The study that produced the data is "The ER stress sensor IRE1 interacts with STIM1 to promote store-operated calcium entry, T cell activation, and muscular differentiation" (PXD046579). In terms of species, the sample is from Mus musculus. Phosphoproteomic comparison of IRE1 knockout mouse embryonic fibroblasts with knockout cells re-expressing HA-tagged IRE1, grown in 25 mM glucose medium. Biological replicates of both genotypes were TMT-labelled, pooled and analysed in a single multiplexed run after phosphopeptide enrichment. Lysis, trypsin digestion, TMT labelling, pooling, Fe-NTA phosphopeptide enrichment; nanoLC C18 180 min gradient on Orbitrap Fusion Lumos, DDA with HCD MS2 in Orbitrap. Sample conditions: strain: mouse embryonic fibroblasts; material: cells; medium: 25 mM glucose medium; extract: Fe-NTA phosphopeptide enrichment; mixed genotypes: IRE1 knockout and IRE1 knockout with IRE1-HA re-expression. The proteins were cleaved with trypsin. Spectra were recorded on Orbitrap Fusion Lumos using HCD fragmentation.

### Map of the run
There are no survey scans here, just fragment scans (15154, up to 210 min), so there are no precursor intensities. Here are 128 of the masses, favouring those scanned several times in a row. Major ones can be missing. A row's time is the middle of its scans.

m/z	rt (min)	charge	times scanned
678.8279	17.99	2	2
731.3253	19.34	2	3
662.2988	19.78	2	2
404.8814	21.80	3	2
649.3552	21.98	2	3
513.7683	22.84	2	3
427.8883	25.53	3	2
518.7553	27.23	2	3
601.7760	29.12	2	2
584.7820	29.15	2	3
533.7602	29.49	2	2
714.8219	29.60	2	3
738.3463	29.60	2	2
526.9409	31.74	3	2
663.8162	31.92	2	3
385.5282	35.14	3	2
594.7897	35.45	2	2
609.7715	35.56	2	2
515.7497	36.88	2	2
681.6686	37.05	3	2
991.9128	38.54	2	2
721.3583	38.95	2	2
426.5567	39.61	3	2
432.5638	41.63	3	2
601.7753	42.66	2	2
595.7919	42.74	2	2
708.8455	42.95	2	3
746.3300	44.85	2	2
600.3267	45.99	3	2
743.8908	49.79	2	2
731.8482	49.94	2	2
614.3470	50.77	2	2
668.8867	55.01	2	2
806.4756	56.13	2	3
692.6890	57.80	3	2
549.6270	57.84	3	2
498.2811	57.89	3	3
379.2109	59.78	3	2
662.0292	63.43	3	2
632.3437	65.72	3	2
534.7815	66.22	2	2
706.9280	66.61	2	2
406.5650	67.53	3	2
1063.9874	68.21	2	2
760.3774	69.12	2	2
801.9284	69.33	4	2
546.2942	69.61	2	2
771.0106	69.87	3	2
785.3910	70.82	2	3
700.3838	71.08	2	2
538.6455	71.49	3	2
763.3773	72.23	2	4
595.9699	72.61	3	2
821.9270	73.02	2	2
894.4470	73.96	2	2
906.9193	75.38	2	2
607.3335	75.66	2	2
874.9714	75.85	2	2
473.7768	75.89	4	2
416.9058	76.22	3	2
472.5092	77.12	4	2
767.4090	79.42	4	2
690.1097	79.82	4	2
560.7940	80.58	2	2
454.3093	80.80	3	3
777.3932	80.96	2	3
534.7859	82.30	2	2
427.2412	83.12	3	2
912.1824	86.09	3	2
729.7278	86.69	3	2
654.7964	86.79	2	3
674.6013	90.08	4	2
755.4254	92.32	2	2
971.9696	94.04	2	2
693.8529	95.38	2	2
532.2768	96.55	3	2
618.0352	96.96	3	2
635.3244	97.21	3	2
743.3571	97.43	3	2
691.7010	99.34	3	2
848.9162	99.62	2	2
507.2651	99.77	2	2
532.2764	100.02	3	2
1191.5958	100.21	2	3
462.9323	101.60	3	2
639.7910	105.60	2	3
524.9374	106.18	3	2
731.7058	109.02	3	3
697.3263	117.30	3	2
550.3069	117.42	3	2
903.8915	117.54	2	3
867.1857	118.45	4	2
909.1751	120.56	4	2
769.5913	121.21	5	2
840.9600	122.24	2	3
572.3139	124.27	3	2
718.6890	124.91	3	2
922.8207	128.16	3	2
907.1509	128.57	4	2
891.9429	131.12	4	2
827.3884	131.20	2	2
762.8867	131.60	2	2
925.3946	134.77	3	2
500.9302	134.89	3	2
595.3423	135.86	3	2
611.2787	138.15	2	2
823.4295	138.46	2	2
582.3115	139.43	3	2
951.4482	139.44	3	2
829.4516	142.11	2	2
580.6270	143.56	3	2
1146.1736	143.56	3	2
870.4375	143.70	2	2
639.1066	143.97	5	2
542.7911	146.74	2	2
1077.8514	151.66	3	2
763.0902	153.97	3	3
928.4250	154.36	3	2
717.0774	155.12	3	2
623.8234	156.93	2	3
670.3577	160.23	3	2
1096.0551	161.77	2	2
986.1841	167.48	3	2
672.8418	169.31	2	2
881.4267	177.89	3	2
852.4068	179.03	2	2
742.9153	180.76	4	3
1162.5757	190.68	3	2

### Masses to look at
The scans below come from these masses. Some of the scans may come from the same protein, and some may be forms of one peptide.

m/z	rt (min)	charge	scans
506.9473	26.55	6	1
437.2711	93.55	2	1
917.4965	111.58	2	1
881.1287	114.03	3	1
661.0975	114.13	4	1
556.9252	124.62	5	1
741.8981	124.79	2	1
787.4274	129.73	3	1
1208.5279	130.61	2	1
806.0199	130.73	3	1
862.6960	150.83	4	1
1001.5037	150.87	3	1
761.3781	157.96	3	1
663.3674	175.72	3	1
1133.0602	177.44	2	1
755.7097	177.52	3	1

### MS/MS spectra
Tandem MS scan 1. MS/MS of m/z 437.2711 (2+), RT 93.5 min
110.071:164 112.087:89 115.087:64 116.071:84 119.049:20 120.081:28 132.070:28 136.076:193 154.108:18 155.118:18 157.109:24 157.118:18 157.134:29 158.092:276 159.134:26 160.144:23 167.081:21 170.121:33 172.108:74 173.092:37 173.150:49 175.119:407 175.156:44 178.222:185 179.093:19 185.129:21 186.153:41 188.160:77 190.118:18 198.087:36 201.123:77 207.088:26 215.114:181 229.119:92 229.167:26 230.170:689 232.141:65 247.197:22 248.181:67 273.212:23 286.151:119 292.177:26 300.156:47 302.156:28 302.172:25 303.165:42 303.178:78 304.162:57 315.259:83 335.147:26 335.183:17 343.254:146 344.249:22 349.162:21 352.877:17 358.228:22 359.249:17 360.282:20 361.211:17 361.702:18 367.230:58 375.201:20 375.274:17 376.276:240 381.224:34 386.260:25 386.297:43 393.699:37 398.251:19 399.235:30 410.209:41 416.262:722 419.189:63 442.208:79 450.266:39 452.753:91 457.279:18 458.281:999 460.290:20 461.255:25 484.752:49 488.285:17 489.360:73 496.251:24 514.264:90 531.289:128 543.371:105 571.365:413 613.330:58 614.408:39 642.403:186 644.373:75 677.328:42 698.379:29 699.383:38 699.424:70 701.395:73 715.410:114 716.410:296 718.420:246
What each peak is: none
Candidate: unknown

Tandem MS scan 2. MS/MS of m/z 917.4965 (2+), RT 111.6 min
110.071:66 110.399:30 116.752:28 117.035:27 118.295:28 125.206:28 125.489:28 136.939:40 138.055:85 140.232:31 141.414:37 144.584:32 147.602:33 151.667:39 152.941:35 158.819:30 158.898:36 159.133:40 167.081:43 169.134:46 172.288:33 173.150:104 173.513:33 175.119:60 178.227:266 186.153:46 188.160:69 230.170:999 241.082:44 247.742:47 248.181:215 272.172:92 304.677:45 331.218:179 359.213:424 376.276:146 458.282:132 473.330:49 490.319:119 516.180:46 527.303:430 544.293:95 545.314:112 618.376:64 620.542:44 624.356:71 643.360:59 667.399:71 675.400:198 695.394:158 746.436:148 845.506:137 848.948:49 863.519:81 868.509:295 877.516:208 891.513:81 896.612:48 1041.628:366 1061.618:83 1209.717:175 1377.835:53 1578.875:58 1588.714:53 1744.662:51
What each peak is: 230.170 -> tag ion, 527.303 -> b3-H3PO4, 359.213 -> b1, 1041.628 -> y8, 868.509 -> parent-H3PO4++, 675.400 -> y4, 331.218 -> a1, 1209.717 -> y10, 695.394 -> b5-H3PO4, 746.436 -> y5, 376.276 -> y1, 845.506 -> y6, 458.282 -> b2, 490.319 -> y2, 1061.618 -> b9-H3PO4, 891.513 -> b7-H3PO4, 624.356 -> b4-H3PO4, 618.376 -> y3
Candidate: [TMT6plex]-EVS[Phospho]PAPVVAGQNK[TMT6plex]
P(correct): 0.99
From: Signal-induced proliferation-associated 1-like protein 3 (Sipa1l3, G3X9J0)

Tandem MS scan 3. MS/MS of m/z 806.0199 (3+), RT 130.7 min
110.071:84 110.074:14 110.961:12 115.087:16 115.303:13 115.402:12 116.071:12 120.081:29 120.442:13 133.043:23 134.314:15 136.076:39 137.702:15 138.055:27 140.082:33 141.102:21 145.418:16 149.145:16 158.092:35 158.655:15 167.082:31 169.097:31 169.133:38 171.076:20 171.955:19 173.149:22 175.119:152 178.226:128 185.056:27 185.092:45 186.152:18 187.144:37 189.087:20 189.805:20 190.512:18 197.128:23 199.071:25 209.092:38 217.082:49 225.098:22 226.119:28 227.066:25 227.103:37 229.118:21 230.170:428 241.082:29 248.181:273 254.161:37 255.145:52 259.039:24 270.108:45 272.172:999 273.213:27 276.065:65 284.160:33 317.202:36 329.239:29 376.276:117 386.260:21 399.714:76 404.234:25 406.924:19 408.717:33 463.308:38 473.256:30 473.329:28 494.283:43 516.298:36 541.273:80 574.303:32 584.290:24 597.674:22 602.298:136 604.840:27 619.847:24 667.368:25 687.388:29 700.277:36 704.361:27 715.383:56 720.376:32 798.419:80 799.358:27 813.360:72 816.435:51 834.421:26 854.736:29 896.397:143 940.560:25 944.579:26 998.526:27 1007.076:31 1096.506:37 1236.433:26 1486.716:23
What each peak is: 272.172 -> y2, 230.170 -> tag ion, 175.119 -> y1, 896.397 -> b6-H2O, 602.298 -> b4-H3PO4, 541.273 -> y5, 813.360 -> b5, 715.383 -> b5-H3PO4, 255.145 -> y2-NH3, 816.435 -> b6-H3PO4, 270.108 -> internal-PGD, 254.161 -> y2-H2O, 1096.506 -> b8-H2O, 317.202 -> b1, 700.277 -> b4, 158.092 -> y1-NH3, 473.256 -> b3-H3PO4, 799.358 -> y7, 404.234 -> b2, 133.043 -> C(cam) immonium
Candidate: [TMT6plex]-SSS[Phospho]EITLSEC[Carbamidomethyl]DVEEPGDPR
P(correct): 0.95
From: Signal-induced proliferation-associated 1-like protein 3 (Sipa1l3, G3X9J0)

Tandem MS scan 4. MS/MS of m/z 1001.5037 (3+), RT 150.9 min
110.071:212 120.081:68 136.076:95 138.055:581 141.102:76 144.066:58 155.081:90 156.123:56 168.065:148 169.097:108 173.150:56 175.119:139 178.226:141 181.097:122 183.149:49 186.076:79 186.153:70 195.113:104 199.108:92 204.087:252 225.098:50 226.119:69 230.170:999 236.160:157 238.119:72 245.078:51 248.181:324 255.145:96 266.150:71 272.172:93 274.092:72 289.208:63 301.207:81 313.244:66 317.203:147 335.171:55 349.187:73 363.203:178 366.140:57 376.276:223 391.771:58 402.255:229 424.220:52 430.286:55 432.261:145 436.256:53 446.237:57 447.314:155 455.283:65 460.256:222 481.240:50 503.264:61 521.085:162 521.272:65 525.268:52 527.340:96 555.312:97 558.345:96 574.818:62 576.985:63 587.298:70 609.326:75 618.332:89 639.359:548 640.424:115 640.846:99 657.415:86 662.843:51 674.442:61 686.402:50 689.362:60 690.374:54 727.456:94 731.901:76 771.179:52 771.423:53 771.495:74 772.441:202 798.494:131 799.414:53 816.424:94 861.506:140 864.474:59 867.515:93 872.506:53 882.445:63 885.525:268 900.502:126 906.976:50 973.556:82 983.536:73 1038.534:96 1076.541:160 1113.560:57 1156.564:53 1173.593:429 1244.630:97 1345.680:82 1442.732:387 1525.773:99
What each peak is: 230.170 -> tag ion, 1173.593 -> y10, 1442.732 -> y13, 885.525 -> b7, 110.071 -> H immonium, 1076.541 -> y9, 317.203 -> b1, 175.119 -> y1, 798.494 -> b6, 640.424 -> b4, 640.846 -> b11++, 1525.773 -> y14-H3PO4, 1244.630 -> y11, 555.312 -> b9++, 527.340 -> b3, 255.145 -> y2-NH3, 136.076 -> Y immonium, 816.424 -> y7, 727.456 -> b5, 867.515 -> b7-H2O, 272.172 -> y2, 1345.680 -> y12, 731.901 -> b13-H3PO4++, 266.150 -> internal-APP, 587.298 -> y10++, 289.208 -> a1, 574.818 -> b10-H2O++, 446.237 -> y4, 690.374 -> b12++, 1156.564 -> y10-NH3, 481.240 -> y8-H2O++
Candidate: [TMT6plex]-SPLLSASHSGNVT[Phospho]PTAPPYLQESSPR
P(correct): 0.98
From: Type 2 phosphatidylinositol 4,5-bisphosphate 4-phosphatase (Pip4p2, Q9CZX7)

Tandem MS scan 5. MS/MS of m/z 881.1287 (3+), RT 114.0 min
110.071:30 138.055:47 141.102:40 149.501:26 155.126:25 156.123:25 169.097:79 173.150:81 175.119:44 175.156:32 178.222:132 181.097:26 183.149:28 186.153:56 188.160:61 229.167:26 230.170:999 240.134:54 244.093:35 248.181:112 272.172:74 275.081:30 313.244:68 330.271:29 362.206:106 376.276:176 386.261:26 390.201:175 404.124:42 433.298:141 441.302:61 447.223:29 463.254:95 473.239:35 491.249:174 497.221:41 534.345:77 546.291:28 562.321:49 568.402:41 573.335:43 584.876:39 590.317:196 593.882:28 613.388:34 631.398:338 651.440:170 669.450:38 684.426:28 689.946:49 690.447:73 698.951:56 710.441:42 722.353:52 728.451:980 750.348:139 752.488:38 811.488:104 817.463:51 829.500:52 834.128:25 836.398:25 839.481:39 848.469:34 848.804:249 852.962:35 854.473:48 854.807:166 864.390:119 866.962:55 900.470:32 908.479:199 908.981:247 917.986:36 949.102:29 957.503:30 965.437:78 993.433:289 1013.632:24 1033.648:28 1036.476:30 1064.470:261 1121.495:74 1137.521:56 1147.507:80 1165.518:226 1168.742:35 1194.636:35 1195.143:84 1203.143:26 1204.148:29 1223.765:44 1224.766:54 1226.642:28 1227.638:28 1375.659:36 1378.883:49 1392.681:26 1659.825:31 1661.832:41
What each peak is: 230.170 -> tag ion, 728.451 -> y5, 631.398 -> y4, 993.433 -> b6, 1064.470 -> b7, 908.981 -> b12-H3PO4++ M+1, 1165.518 -> b8, 908.479 -> b12-H3PO4++, 590.317 -> b3, 376.276 -> y1, 390.201 -> b1, 491.249 -> b2, 433.298 -> y2, 750.348 -> b4, 864.390 -> b5, 362.206 -> a1, 811.488 -> y6-H3PO4, 463.254 -> a2, 1147.507 -> b8-H2O, 965.437 -> a6, 534.345 -> y3, 690.447 -> y9-H3PO4++ M+1, 1137.521 -> a8, 866.962 -> b11++, 722.353 -> a4, 1378.883 -> y9-H3PO4, 689.946 -> y9-H3PO4++, 562.321 -> a3, 710.441 -> y5-H2O, 404.124 -> internal-C[Carbamidomethyl]NE, 568.402 -> internal-PIK[TMT6plex], 584.876 -> y7-H3PO4++, 669.450 -> internal-TPIK[TMT6plex], 1375.659 -> b10, 244.093 -> internal-NE, 1168.742 -> y7-H3PO4, 473.239 -> b2-H2O, 613.388 -> y4-H2O, 848.469 -> parent-H3PO4+++, 275.081 -> internal-C[Carbamidomethyl]N, 1036.476 -> a7, 836.398 -> a5
Candidate: [TMT6plex]-C[Carbamidomethyl]TVC[Carbamidomethyl]NEATPIK[TMT6plex]T[Phospho]PPTGK[TMT6plex]
P(correct): 0.99
From: Type 2 phosphatidylinositol 4,5-bisphosphate 4-phosphatase (Pip4p2, Q9CZX7)

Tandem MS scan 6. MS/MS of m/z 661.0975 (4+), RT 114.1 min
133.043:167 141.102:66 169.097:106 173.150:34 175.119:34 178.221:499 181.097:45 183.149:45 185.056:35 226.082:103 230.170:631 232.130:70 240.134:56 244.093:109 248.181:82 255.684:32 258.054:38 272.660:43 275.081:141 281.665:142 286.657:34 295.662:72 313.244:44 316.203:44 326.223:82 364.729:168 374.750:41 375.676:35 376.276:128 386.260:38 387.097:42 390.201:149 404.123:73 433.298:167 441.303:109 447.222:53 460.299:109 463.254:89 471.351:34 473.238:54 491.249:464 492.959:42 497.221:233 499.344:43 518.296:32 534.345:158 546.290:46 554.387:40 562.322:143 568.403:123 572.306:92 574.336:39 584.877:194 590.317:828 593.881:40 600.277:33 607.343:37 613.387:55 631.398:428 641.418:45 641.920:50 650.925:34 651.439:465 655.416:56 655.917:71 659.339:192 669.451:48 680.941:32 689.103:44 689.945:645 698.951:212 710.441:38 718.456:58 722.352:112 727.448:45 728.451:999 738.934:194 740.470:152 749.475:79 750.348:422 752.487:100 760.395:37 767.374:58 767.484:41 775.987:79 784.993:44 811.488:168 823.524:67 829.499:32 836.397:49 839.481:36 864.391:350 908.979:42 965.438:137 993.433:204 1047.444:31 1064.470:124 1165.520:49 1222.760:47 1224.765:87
The same neutral mass as scan 5, at another charge and at about the same time. Recurring here: that scan's b6, b7, b8, y1, y2, y3, y4 and y5.
What each peak is: 728.451 -> y5, 590.317 -> b3, 689.945 -> y9-H3PO4++, 230.170 -> tag ion, 491.249 -> b2, 631.398 -> y4, 750.348 -> b4, 864.391 -> b5, 993.433 -> b6, 584.877 -> y7-H3PO4++, 738.934 -> y9++, 364.729 -> y5++, 811.488 -> y6-H3PO4, 433.298 -> y2, 133.043 -> C(cam) immonium, 534.345 -> y3, 740.470 -> y10-H3PO4++, 390.201 -> b1, 562.322 -> a3, 275.081 -> internal-C[Carbamidomethyl]N, 965.438 -> a6, 376.276 -> y1, 1064.470 -> b7, 568.403 -> internal-PIK[TMT6plex], 722.352 -> a4, 244.093 -> internal-NE, 226.082 -> internal-NE-H2O, 572.306 -> b3-H2O, 463.254 -> a2, 775.987 -> y11-H3PO4++, 404.123 -> internal-C[Carbamidomethyl]NE, 613.387 -> y4-H2O, 473.238 -> b2-H2O, 641.920 -> y8-H3PO4++ M+1, 1165.520 -> b8, 836.397 -> a5, 669.451 -> internal-TPIK[TMT6plex], 641.418 -> y8-H3PO4++, 316.203 -> y4++, 492.959 -> y9+++, 710.441 -> y5-H2O, 471.351 -> internal-IK[TMT6plex], 1047.444 -> b7-NH3
Candidate: [TMT6plex]-C[Carbamidomethyl]TVC[Carbamidomethyl]NEATPIK[TMT6plex]T[Phospho]PPTGK[TMT6plex]
P(correct): 0.99
From: Type 2 phosphatidylinositol 4,5-bisphosphate 4-phosphatase (Pip4p2, Q9CZX7)

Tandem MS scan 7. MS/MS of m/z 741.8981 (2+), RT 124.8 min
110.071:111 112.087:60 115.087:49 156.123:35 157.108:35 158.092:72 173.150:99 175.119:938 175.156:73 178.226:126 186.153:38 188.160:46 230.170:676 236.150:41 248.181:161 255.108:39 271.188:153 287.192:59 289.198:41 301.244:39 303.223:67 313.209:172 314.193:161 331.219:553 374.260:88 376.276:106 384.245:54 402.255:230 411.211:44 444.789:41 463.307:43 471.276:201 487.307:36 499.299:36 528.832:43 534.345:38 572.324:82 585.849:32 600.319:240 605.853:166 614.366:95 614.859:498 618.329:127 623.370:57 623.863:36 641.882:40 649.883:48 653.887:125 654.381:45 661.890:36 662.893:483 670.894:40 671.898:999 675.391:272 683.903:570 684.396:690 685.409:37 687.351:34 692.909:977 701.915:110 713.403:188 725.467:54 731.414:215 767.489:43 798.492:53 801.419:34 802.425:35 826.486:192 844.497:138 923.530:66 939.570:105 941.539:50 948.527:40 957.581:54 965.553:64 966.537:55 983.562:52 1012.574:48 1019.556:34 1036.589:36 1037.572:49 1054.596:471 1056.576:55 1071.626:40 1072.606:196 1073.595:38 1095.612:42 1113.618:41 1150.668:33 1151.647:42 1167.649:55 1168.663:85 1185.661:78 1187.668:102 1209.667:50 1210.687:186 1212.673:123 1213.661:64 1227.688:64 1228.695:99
What each peak is: 692.909 -> parent-H3PO4++, 175.119 -> y1, 230.170 -> tag ion, 331.219 -> b1, 1054.596 -> b8-H3PO4, 600.319 -> b4-H3PO4, 402.255 -> b2, 471.276 -> b3-H3PO4, 826.486 -> b6-H3PO4, 713.403 -> b5-H3PO4, 1210.687 -> b9-H3PO4, 313.209 -> y2-H2O, 605.853 -> b9-H3PO4++, 314.193 -> y2-NH3, 939.570 -> b7-H3PO4, 374.260 -> a2, 158.092 -> y1-NH3, 303.223 -> a1, 112.087 -> R-NH3 immonium, 384.245 -> b2-H2O, 983.562 -> y8-H3PO4, 767.489 -> y6-H2O, 157.108 -> y1-H2O, 1019.556 -> b7-H2O
Candidate: [TMT6plex]-TAS[Phospho]ELLLDRR
P(correct): 0.80
Close rivals: [TMT6plex]-T[Phospho]ASELLLDRR (confidence 0.20)
Localization is not certain.
From: Piezo-type mechanosensitive ion channel component 1 (Piezo1, E2JF22)

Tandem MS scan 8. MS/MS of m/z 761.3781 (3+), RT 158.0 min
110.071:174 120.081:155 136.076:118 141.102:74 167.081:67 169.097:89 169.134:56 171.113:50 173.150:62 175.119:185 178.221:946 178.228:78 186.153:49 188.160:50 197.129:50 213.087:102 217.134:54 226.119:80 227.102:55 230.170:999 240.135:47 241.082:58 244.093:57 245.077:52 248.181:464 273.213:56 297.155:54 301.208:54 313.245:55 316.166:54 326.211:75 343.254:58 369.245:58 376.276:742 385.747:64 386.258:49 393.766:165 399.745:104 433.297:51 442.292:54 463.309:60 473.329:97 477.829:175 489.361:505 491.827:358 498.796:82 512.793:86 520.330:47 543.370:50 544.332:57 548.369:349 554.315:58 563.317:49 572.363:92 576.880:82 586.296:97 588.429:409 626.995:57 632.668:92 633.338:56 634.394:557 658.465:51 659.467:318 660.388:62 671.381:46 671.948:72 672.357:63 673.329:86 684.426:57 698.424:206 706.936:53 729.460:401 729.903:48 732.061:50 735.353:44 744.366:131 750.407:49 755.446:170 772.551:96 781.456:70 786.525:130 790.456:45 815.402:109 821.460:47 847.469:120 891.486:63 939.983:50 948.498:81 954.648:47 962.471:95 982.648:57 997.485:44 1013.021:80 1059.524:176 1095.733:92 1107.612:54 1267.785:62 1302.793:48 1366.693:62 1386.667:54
What each peak is: 230.170 -> tag ion, 175.119 -> y1, 1059.524 -> y11, 120.081 -> F immonium, 744.366 -> y8, 815.402 -> y9, 399.745 -> b5-H3PO4++, 586.296 -> y6, 962.471 -> y10, 673.329 -> y7, 512.793 -> b7-H3PO4++, 326.211 -> b4-H3PO4++, 1386.667 -> y14, 563.317 -> b8-H3PO4++
Candidate: [TMT6plex]-RPVS[Phospho]FPETPFAASPAGADR
P(correct): 0.90
From: Signal-induced proliferation-associated 1-like protein 3 (Sipa1l3, G3X9J0)

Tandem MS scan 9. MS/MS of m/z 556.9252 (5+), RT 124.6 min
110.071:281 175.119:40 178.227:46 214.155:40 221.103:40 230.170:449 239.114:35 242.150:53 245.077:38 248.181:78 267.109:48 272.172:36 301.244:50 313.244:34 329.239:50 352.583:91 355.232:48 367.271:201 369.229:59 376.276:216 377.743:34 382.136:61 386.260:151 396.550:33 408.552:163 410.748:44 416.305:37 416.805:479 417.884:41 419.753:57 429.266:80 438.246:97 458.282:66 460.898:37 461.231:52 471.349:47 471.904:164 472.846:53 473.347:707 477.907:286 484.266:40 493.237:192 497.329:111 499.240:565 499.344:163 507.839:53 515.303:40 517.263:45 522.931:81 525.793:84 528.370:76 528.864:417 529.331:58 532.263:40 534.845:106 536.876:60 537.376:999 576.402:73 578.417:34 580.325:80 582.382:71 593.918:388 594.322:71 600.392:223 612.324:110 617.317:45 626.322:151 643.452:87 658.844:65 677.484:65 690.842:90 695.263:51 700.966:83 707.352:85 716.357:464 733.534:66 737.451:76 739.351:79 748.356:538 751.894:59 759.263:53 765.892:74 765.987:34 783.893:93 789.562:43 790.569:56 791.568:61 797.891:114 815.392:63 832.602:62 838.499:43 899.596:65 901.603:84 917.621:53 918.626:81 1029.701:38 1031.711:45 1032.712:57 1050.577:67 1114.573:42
What each peak is: 537.376 -> y5++, 473.347 -> y4++, 499.240 -> b11+++, 748.356 -> b11++, 416.805 -> y3++, 230.170 -> tag ion, 528.864 -> y5-NH3++, 593.918 -> y6++, 110.071 -> H immonium, 600.392 -> b4, 376.276 -> y1, 367.271 -> y2++, 499.344 -> b3, 626.322 -> b9++, 386.260 -> b2, 797.891 -> b12++, 690.842 -> b10++, 643.452 -> y7++, 700.966 -> y8++, 739.351 -> b11-H2O++, 737.451 -> b5, 582.382 -> b4-H2O, 1050.577 -> b8-CH4SO, 733.534 -> y2, 832.602 -> y3, 382.136 -> internal-HED, 369.229 -> b5++, 419.753 -> b6++, 242.150 -> internal-IQ, 461.231 -> b10+++ M+1, 301.244 -> a1, 329.239 -> b1, 355.232 -> internal-IQI, 267.109 -> internal-EH, 471.349 -> a3, 617.317 -> b9-H2O++, 410.748 -> b6-H2O++, 838.499 -> b6, 1114.573 -> b8, 417.884 -> b9+++, 221.103 -> internal-TH-H2O, 484.266 -> b7-H2O++, 532.263 -> b12+++, 214.155 -> internal-IQ-CO, 245.077 -> internal-ED, 460.898 -> b10+++, 239.114 -> internal-TH
Candidate: [TMT6plex]-VGLTHTM[Oxidation]EHEDVIQIVK[TMT6plex]K[TMT6plex]
P(correct): 0.99
From: Developmentally-regulated GTP-binding protein 2 (Drg2, Q9QXB9)

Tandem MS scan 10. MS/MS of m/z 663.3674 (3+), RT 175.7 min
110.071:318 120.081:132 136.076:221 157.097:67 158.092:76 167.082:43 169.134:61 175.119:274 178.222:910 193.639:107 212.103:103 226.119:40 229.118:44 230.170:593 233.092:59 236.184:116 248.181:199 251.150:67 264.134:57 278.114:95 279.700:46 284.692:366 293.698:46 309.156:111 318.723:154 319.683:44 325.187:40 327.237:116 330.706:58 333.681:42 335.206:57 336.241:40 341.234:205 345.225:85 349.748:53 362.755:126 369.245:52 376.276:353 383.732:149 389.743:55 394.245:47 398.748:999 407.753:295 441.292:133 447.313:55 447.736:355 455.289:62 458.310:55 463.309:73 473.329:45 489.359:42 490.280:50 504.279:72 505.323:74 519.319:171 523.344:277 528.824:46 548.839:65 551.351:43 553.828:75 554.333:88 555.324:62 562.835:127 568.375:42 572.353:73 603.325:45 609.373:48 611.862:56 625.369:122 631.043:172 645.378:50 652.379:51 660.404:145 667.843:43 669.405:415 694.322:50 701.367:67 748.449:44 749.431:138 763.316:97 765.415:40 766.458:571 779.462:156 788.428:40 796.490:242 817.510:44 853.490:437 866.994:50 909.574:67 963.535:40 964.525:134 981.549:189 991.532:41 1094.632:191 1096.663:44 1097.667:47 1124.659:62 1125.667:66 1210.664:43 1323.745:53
What each peak is: 398.748 -> b5-H3PO4++, 230.170 -> tag ion, 766.458 -> y7, 853.490 -> y8, 669.405 -> y6, 284.692 -> b3-H3PO4++, 447.736 -> b5++, 175.119 -> y1, 796.490 -> b5-H3PO4, 341.234 -> b4-H3PO4++, 1094.632 -> y10, 981.549 -> y9, 519.319 -> b7-H3PO4++, 383.732 -> y7++, 749.431 -> y7-NH3, 964.525 -> y9-NH3, 562.835 -> b8-H3PO4++, 309.156 -> internal-PPN, 193.639 -> b1++, 212.103 -> internal-PN, 345.225 -> y3, 158.092 -> y1-NH3, 572.353 -> y5, 504.279 -> b6++, 909.574 -> b6-H3PO4, 1125.667 -> b8-H3PO4 M+1, 455.289 -> b6-H3PO4++, 555.324 -> y5-NH3, 1124.659 -> b8-H3PO4, 335.206 -> y6++, 458.310 -> y4, 652.379 -> y6-NH3, 229.118 -> internal-LD, 568.375 -> b3-H3PO4, 333.681 -> b3++, 963.535 -> y9-H2O, 325.187 -> internal-PNI
Candidate: [TMT6plex]-RLS[Phospho]LDIQSPPNIGLR
P(correct): 0.99
From: Bromodomain and WD repeat-containing protein 1 (Brwd1, Q921C3)

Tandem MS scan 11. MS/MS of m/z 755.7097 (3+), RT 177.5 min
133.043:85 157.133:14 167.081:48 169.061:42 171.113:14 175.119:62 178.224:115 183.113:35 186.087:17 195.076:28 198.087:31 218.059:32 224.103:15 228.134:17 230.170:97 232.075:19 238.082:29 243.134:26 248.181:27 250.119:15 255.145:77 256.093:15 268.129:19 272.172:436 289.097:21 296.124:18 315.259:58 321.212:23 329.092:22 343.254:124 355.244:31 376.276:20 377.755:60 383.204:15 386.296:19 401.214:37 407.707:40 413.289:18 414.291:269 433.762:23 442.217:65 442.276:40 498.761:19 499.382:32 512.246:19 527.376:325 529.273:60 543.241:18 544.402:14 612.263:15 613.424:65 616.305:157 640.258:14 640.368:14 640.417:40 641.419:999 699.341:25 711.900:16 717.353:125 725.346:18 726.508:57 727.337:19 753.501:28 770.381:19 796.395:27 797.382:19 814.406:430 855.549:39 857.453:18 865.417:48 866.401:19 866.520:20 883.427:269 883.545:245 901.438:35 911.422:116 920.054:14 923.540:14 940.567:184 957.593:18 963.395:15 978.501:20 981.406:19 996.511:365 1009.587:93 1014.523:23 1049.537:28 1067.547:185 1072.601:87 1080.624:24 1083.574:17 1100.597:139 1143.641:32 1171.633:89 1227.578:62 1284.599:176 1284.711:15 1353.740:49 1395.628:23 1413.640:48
What each peak is: 641.419 -> b4, 272.172 -> y2, 814.406 -> y7, 996.511 -> y9-H3PO4, 527.376 -> b3, 414.291 -> b2, 883.427 -> y8-H3PO4, 883.545 -> b6, 1067.547 -> y10-H3PO4, 940.567 -> b7, 1284.599 -> y12-H3PO4, 616.305 -> y5, 1100.597 -> b8, 717.353 -> y6, 343.254 -> b1, 230.170 -> tag ion, 1171.633 -> b9, 1072.601 -> a8, 133.043 -> C(cam) immonium, 255.145 -> y2-NH3, 613.424 -> a4, 442.217 -> y8-H3PO4++, 1227.578 -> y11-H3PO4, 175.119 -> y1, 529.273 -> y4, 315.259 -> a1, 1353.740 -> b11-H3PO4, 1413.640 -> y13-H3PO4, 407.707 -> y7++, 855.549 -> a6, 401.214 -> y3, 499.382 -> a3, 218.059 -> internal-GC[Carbamidomethyl], 1143.641 -> a9, 796.395 -> y7-H2O, 243.134 -> internal-LE, 699.341 -> y6-H2O, 289.097 -> internal-GC[Carbamidomethyl]A, 866.520 -> b6-NH3, 232.075 -> internal-C[Carbamidomethyl]A, 981.406 -> y8, 498.761 -> y9-H3PO4++, 512.246 -> y4-NH3, 386.296 -> a2, 797.382 -> y7-NH3, 543.241 -> internal-PTSQE, 1083.574 -> b8-NH3, 228.134 -> internal-LN, 963.395 -> y8-H2O, 383.204 -> y3-H2O, 1284.711 -> b10, 923.540 -> b7-NH3
Candidate: [TMT6plex]-IALNLEGC[Carbamidomethyl]ALS[Phospho]PTSQEPR
P(correct): 0.99
From: Opioid growth factor receptor (Ogfr, Q99PG2)

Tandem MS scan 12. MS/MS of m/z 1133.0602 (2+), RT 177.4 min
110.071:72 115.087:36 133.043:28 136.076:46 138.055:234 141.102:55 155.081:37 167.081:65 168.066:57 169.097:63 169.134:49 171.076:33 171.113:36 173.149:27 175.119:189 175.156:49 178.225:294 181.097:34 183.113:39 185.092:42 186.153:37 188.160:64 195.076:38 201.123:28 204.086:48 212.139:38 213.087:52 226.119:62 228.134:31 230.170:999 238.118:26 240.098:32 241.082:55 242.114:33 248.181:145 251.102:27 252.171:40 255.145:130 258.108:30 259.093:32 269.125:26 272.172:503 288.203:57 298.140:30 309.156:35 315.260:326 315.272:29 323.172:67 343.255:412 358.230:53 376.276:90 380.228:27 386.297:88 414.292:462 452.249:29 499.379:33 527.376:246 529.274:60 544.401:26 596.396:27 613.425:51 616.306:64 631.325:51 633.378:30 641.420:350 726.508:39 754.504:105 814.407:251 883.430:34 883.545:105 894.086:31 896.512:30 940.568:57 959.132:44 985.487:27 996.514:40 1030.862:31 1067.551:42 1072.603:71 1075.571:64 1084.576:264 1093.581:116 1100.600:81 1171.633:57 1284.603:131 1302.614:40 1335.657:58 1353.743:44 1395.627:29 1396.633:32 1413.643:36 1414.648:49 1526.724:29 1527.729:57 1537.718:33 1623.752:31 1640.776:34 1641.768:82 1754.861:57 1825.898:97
Same neutral mass as scan 11, at another charge and at about the same time. Shared peaks include that scan's b7, b8, b9, y1, y2, y4, y5 and y7.
What each peak is: 230.170 -> tag ion, 272.172 -> y2, 414.292 -> b2, 343.255 -> b1, 641.420 -> b4, 315.260 -> a1, 814.407 -> y7, 527.376 -> b3, 175.119 -> y1, 1284.603 -> y12-H3PO4, 255.145 -> y2-NH3, 883.545 -> b6, 754.504 -> b5, 386.297 -> a2, 1100.600 -> b8, 1072.603 -> a8, 616.306 -> y5, 529.274 -> y4, 1171.633 -> b9, 940.568 -> b7, 613.425 -> a4, 1414.648 -> y13-H3PO4 M+1, 1353.743 -> b11-H3PO4, 1067.551 -> y10-H3PO4, 996.514 -> y9-H3PO4, 726.508 -> a5, 1413.643 -> y13-H3PO4, 883.430 -> y8-H3PO4, 1640.776 -> y15-H3PO4, 499.379 -> a3, 240.098 -> internal-QE-H2O, 228.134 -> internal-LN, 258.108 -> internal-QE, 1526.724 -> y14-H3PO4, 133.043 -> C(cam) immonium
Candidate: [TMT6plex]-IALNLEGC[Carbamidomethyl]ALS[Phospho]PTSQEPR
P(correct): 0.99
From: Opioid growth factor receptor (Ogfr, Q99PG2)

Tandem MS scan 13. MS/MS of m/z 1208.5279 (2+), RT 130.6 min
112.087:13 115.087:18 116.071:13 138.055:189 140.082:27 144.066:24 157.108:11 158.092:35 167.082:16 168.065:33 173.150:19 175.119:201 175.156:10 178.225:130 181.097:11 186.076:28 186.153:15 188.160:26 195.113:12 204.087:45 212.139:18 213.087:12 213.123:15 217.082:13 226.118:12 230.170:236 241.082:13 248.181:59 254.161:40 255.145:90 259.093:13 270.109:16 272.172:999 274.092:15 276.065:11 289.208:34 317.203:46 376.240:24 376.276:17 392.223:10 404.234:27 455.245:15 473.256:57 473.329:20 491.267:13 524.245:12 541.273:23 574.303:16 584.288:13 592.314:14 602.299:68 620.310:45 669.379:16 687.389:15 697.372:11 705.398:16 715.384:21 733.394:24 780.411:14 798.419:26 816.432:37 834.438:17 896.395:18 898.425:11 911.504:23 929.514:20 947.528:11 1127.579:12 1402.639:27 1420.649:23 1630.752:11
The same neutral mass as scan 3, at another charge and at about the same time. A modification may sit on another residue here, which would move the fragments between the two sites. The peaks in common include that scan's b1, b2, y1, y2 and y5.
What each peak is: 272.172 -> y2, 230.170 -> tag ion, 175.119 -> y1, 255.145 -> y2-NH3, 602.299 -> b4-H2O, 473.256 -> b3-H2O, 317.203 -> b1, 620.310 -> b4, 254.161 -> y2-H2O, 816.432 -> b6-H2O, 158.092 -> y1-NH3, 289.208 -> a1, 404.234 -> b2, 376.240 -> a2, 733.394 -> b5, 1420.649 -> b11-H3PO4, 541.273 -> y5, 715.384 -> b5-H2O, 929.514 -> b7-H2O, 834.438 -> b6, 270.109 -> internal-PGD, 705.398 -> a5, 592.314 -> a4, 112.087 -> R-NH3 immonium, 217.082 -> internal-SE, 259.093 -> internal-EE, 491.267 -> b3, 241.082 -> internal-EE-H2O, 213.087 -> internal-DP, 524.245 -> y5-NH3, 157.108 -> y1-H2O, 947.528 -> b7, 898.425 -> y8, 276.065 -> internal-C[Carbamidomethyl]D
Candidate: [TMT6plex]-SSSEITLS[Phospho]EC[Carbamidomethyl]DVEEPGDPR
P(correct): 0.98
From: Signal-induced proliferation-associated 1-like protein 3 (Sipa1l3, G3X9J0)

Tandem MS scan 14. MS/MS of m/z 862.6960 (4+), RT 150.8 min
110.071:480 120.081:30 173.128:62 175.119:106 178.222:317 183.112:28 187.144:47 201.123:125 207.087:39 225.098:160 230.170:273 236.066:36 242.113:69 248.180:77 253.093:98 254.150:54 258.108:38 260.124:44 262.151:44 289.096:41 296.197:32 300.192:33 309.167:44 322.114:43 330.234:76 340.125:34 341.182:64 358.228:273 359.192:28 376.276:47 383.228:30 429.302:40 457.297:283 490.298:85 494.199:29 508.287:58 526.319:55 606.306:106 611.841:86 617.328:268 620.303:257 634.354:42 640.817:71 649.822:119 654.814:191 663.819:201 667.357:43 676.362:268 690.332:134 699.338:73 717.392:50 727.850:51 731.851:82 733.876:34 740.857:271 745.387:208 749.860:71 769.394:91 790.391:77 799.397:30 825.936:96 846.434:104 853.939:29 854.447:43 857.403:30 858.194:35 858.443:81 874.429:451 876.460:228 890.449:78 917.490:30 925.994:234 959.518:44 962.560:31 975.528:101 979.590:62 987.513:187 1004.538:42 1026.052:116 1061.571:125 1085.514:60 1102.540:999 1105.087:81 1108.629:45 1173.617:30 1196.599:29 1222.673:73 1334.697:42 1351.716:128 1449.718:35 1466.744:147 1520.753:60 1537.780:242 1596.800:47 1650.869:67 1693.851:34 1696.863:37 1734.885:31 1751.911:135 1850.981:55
What each peak is: 1102.540 -> b7, 110.071 -> H immonium, 874.429 -> b5, 457.297 -> b2, 230.170 -> tag ion, 358.228 -> b1, 740.857 -> b11-H2O++, 617.328 -> b3, 676.362 -> y9++, 620.303 -> b8++, 1537.780 -> y11, 925.994 -> y14++, 876.460 -> y13++, 745.387 -> b4, 663.819 -> b9++, 654.814 -> b9-H2O++, 987.513 -> b6, 225.098 -> internal-HS, 1466.744 -> y10, 1751.911 -> y13, 690.332 -> b10-H2O++, 1351.716 -> y9, 201.123 -> internal-TV, 1061.571 -> y17++, 1026.052 -> y16++, 175.119 -> y1, 846.434 -> a5, 975.528 -> y15++, 253.093 -> internal-DH, 825.936 -> y12++, 769.394 -> y11++, 611.841 -> y8++, 490.298 -> y6++, 858.443 -> parent-NH3++++, 1105.087 -> y18++, 890.449 -> b14-H2O++, 790.391 -> b12-H2O++, 330.234 -> a1, 699.338 -> b10++, 1222.673 -> y8, 749.860 -> b11++, 242.113 -> internal-SAT-H2O, 1650.869 -> y12, 173.128 -> internal-TV-CO, 979.590 -> y6, 1520.753 -> y11-NH3, 1085.514 -> b7-NH3, 508.287 -> y4, 1850.981 -> y14, 717.392 -> a4, 1108.629 -> y7, 260.124 -> internal-SAT, 959.518 -> a6, 262.151 -> y2, 667.357 -> y9-H2O++, 322.114 -> internal-DHS-H2O, 1334.697 -> y9-NH3, 289.096 -> internal-C[Carbamidomethyl]Q, 429.302 -> a2, 207.087 -> internal-HS-H2O, 258.108 -> internal-QE, 1696.863 -> b13, 858.194 -> parent-H2O++++, 1449.718 -> y10-NH3, 733.876 -> y10++, 340.125 -> internal-DHS, 300.192 -> internal-TVV, 962.560 -> y6-NH3, 1734.885 -> y13-NH3, 799.397 -> b12++, 857.403 -> b5-NH3, 1173.617 -> y19++, 120.081 -> F immonium, 359.192 -> internal-SATV, 183.112 -> internal-TV-H2O
Candidate: [TMT6plex]-QVC[Carbamidomethyl]QELDHSATVVTIADENENK[TMT6plex]FVSR
P(correct): 0.99
From: Lymphocyte antigen 75 (Ly75, Q60767)

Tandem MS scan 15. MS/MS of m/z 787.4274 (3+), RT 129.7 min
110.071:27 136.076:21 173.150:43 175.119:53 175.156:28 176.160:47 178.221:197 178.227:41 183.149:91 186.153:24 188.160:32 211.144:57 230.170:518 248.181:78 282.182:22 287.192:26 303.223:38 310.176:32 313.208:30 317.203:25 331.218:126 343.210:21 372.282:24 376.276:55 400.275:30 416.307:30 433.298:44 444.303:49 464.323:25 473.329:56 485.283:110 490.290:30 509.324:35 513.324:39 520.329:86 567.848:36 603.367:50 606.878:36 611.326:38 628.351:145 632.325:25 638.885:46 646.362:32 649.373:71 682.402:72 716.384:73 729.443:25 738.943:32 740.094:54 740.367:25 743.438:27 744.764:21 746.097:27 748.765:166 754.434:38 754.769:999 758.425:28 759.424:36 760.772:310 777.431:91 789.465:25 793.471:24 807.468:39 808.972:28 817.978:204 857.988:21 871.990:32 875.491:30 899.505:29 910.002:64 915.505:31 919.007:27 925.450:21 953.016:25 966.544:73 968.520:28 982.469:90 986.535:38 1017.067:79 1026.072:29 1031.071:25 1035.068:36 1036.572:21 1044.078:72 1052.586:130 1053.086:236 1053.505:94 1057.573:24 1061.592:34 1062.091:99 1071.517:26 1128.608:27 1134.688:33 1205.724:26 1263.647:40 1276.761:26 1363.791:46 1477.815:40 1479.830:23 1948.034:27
What each peak is: 754.769 -> parent-H3PO4+++, 230.170 -> tag ion, 817.978 -> y12++, 628.351 -> b4-H3PO4, 331.218 -> b1, 777.431 -> y5, 520.329 -> y3, 966.544 -> y15-H3PO4++, 682.402 -> y9++, 649.373 -> y4, 910.002 -> y14-H3PO4++, 376.276 -> y1, 603.367 -> y7++, 444.303 -> b2, 638.885 -> y8++, 1363.791 -> y9, 433.298 -> y2, 513.324 -> b3-H3PO4, 807.468 -> b12-H3PO4++, 303.223 -> a1, 986.535 -> b8-H3PO4, 759.424 -> y5-H2O, 567.848 -> y6++, 1134.688 -> y6, 738.943 -> y10++, 871.990 -> b13-H3PO4++, 915.505 -> b14-H3PO4++, 875.491 -> y13++, 416.307 -> a2, 899.505 -> b7-H3PO4, 808.972 -> y12-H2O++, 743.438 -> b11-H3PO4++, 1128.608 -> b10-H3PO4, 1276.761 -> y8, 1205.724 -> y7, 789.465 -> y11++, 1057.573 -> b9-H3PO4
Candidate: [TMT6plex]-TIS[Phospho]DGTISAAK[TMT6plex]QESGK[TMT6plex]
P(correct): 0.75
Close rivals: [TMT6plex]-TISDGT[Phospho]ISAAK[TMT6plex]QESGK[TMT6plex] (confidence 0.25)
Localization is not certain.
From: Formin-binding protein 1-like (Fnbp1l, Q8K012)

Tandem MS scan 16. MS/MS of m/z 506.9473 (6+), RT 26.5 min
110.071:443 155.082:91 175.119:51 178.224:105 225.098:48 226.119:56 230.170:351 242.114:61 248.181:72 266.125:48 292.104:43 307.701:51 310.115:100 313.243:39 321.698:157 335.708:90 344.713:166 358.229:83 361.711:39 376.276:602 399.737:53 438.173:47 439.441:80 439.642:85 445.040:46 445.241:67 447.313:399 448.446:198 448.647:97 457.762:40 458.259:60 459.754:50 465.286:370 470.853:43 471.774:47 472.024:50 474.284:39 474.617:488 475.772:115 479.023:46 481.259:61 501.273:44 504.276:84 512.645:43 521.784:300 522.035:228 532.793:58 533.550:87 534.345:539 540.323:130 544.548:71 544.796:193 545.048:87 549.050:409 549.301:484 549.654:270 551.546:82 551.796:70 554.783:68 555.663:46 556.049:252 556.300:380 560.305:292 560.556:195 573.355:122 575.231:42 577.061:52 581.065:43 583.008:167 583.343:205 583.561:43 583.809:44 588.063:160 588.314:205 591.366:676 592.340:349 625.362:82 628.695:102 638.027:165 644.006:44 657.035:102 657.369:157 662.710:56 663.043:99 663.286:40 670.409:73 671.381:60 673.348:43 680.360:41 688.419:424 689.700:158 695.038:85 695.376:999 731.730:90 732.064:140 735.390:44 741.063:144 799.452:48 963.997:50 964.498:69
What each peak is: 695.376 -> b15+++, 591.366 -> y4, 376.276 -> y1, 534.345 -> y3, 474.617 -> b9+++, 110.071 -> H immonium, 688.419 -> y5, 447.313 -> y2, 230.170 -> tag ion, 592.340 -> b12+++, 549.654 -> b11+++, 344.713 -> y5++, 638.027 -> b13+++, 657.369 -> b14+++ M+1, 321.698 -> b3++, 741.063 -> b16+++, 573.355 -> y4-H2O, 475.772 -> b7++, 657.035 -> b14+++, 310.115 -> internal-HGD, 155.082 -> internal-PG, 335.708 -> y5-H2O++, 358.229 -> b1, 625.362 -> b3-NH3, 670.409 -> y5-H2O, 554.783 -> y9-NH3++, 242.114 -> internal-PGS, 532.793 -> b8++, 226.119 -> internal-PQ, 399.737 -> y6-H2O++, 799.452 -> y6-NH3, 266.125 -> internal-QH, 438.173 -> internal-QHGD, 663.286 -> internal-PQQHGD, 361.711 -> b4-NH3++
Candidate: [TMT6plex]-QQRPPGGNK[TMT6plex]PQQHGDHQPGSAK[TMT6plex]
P(correct): 0.99
From: CBP80/20-dependent translation initiation factor (Ctif, Q6PEE2)

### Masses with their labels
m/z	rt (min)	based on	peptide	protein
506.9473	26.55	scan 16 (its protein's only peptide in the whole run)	[TMT6plex]-QQRPPGGNK[TMT6plex]PQQHGDHQPGSAK[TMT6plex]	Ctif (rests on one peptide)
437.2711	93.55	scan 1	unknown	-
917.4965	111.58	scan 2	[TMT6plex]-EVS[Phospho]PAPVVAGQNK[TMT6plex]	Sipa1l3
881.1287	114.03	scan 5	[TMT6plex]-C[Carbamidomethyl]TVC[Carbamidomethyl]NEATPIK[TMT6plex]T[Phospho]PPTGK[TMT6plex]	Pip4p2
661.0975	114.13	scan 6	[TMT6plex]-C[Carbamidomethyl]TVC[Carbamidomethyl]NEATPIK[TMT6plex]T[Phospho]PPTGK[TMT6plex]	Pip4p2
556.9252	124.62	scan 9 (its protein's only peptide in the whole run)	[TMT6plex]-VGLTHTM[Oxidation]EHEDVIQIVK[TMT6plex]K[TMT6plex]	Drg2 (rests on one peptide)
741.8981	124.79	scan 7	[TMT6plex]-TAS[Phospho]ELLLDRR (site uncertain)	Piezo1
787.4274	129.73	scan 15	[TMT6plex]-TIS[Phospho]DGTISAAK[TMT6plex]QESGK[TMT6plex] (site uncertain)	Fnbp1l
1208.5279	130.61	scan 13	[TMT6plex]-SSSEITLS[Phospho]EC[Carbamidomethyl]DVEEPGDPR	Sipa1l3
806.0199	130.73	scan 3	[TMT6plex]-SSS[Phospho]EITLSEC[Carbamidomethyl]DVEEPGDPR	Sipa1l3
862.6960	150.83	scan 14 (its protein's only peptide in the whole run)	[TMT6plex]-QVC[Carbamidomethyl]QELDHSATVVTIADENENK[TMT6plex]FVSR	Ly75 (rests on one peptide)
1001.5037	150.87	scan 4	[TMT6plex]-SPLLSASHSGNVT[Phospho]PTAPPYLQESSPR	Pip4p2
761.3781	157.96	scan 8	[TMT6plex]-RPVS[Phospho]FPETPFAASPAGADR	Sipa1l3
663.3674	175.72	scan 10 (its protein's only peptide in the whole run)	[TMT6plex]-RLS[Phospho]LDIQSPPNIGLR	Brwd1 (rests on one peptide)
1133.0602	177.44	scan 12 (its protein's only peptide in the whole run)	[TMT6plex]-IALNLEGC[Carbamidomethyl]ALS[Phospho]PTSQEPR	Ogfr (rests on one peptide)
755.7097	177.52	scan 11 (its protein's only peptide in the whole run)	[TMT6plex]-IALNLEGC[Carbamidomethyl]ALS[Phospho]PTSQEPR	Ogfr (rests on one peptide)

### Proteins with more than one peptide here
- Scans 2, 3, 8 and 13: 3 peptides of Signal-induced proliferation-associated 1-like protein 3 (Sipa1l3, G3X9J0). These scans cover residues 164-182, 1126-1144 and 1356-1368 of its 1776 residues.
- Scans 4, 5 and 6: 2 peptides of Type 2 phosphatidylinositol 4,5-bisphosphate 4-phosphatase (Pip4p2, Q9CZX7). These scans cover residues 10-35 and 78-94 of its 257 residues.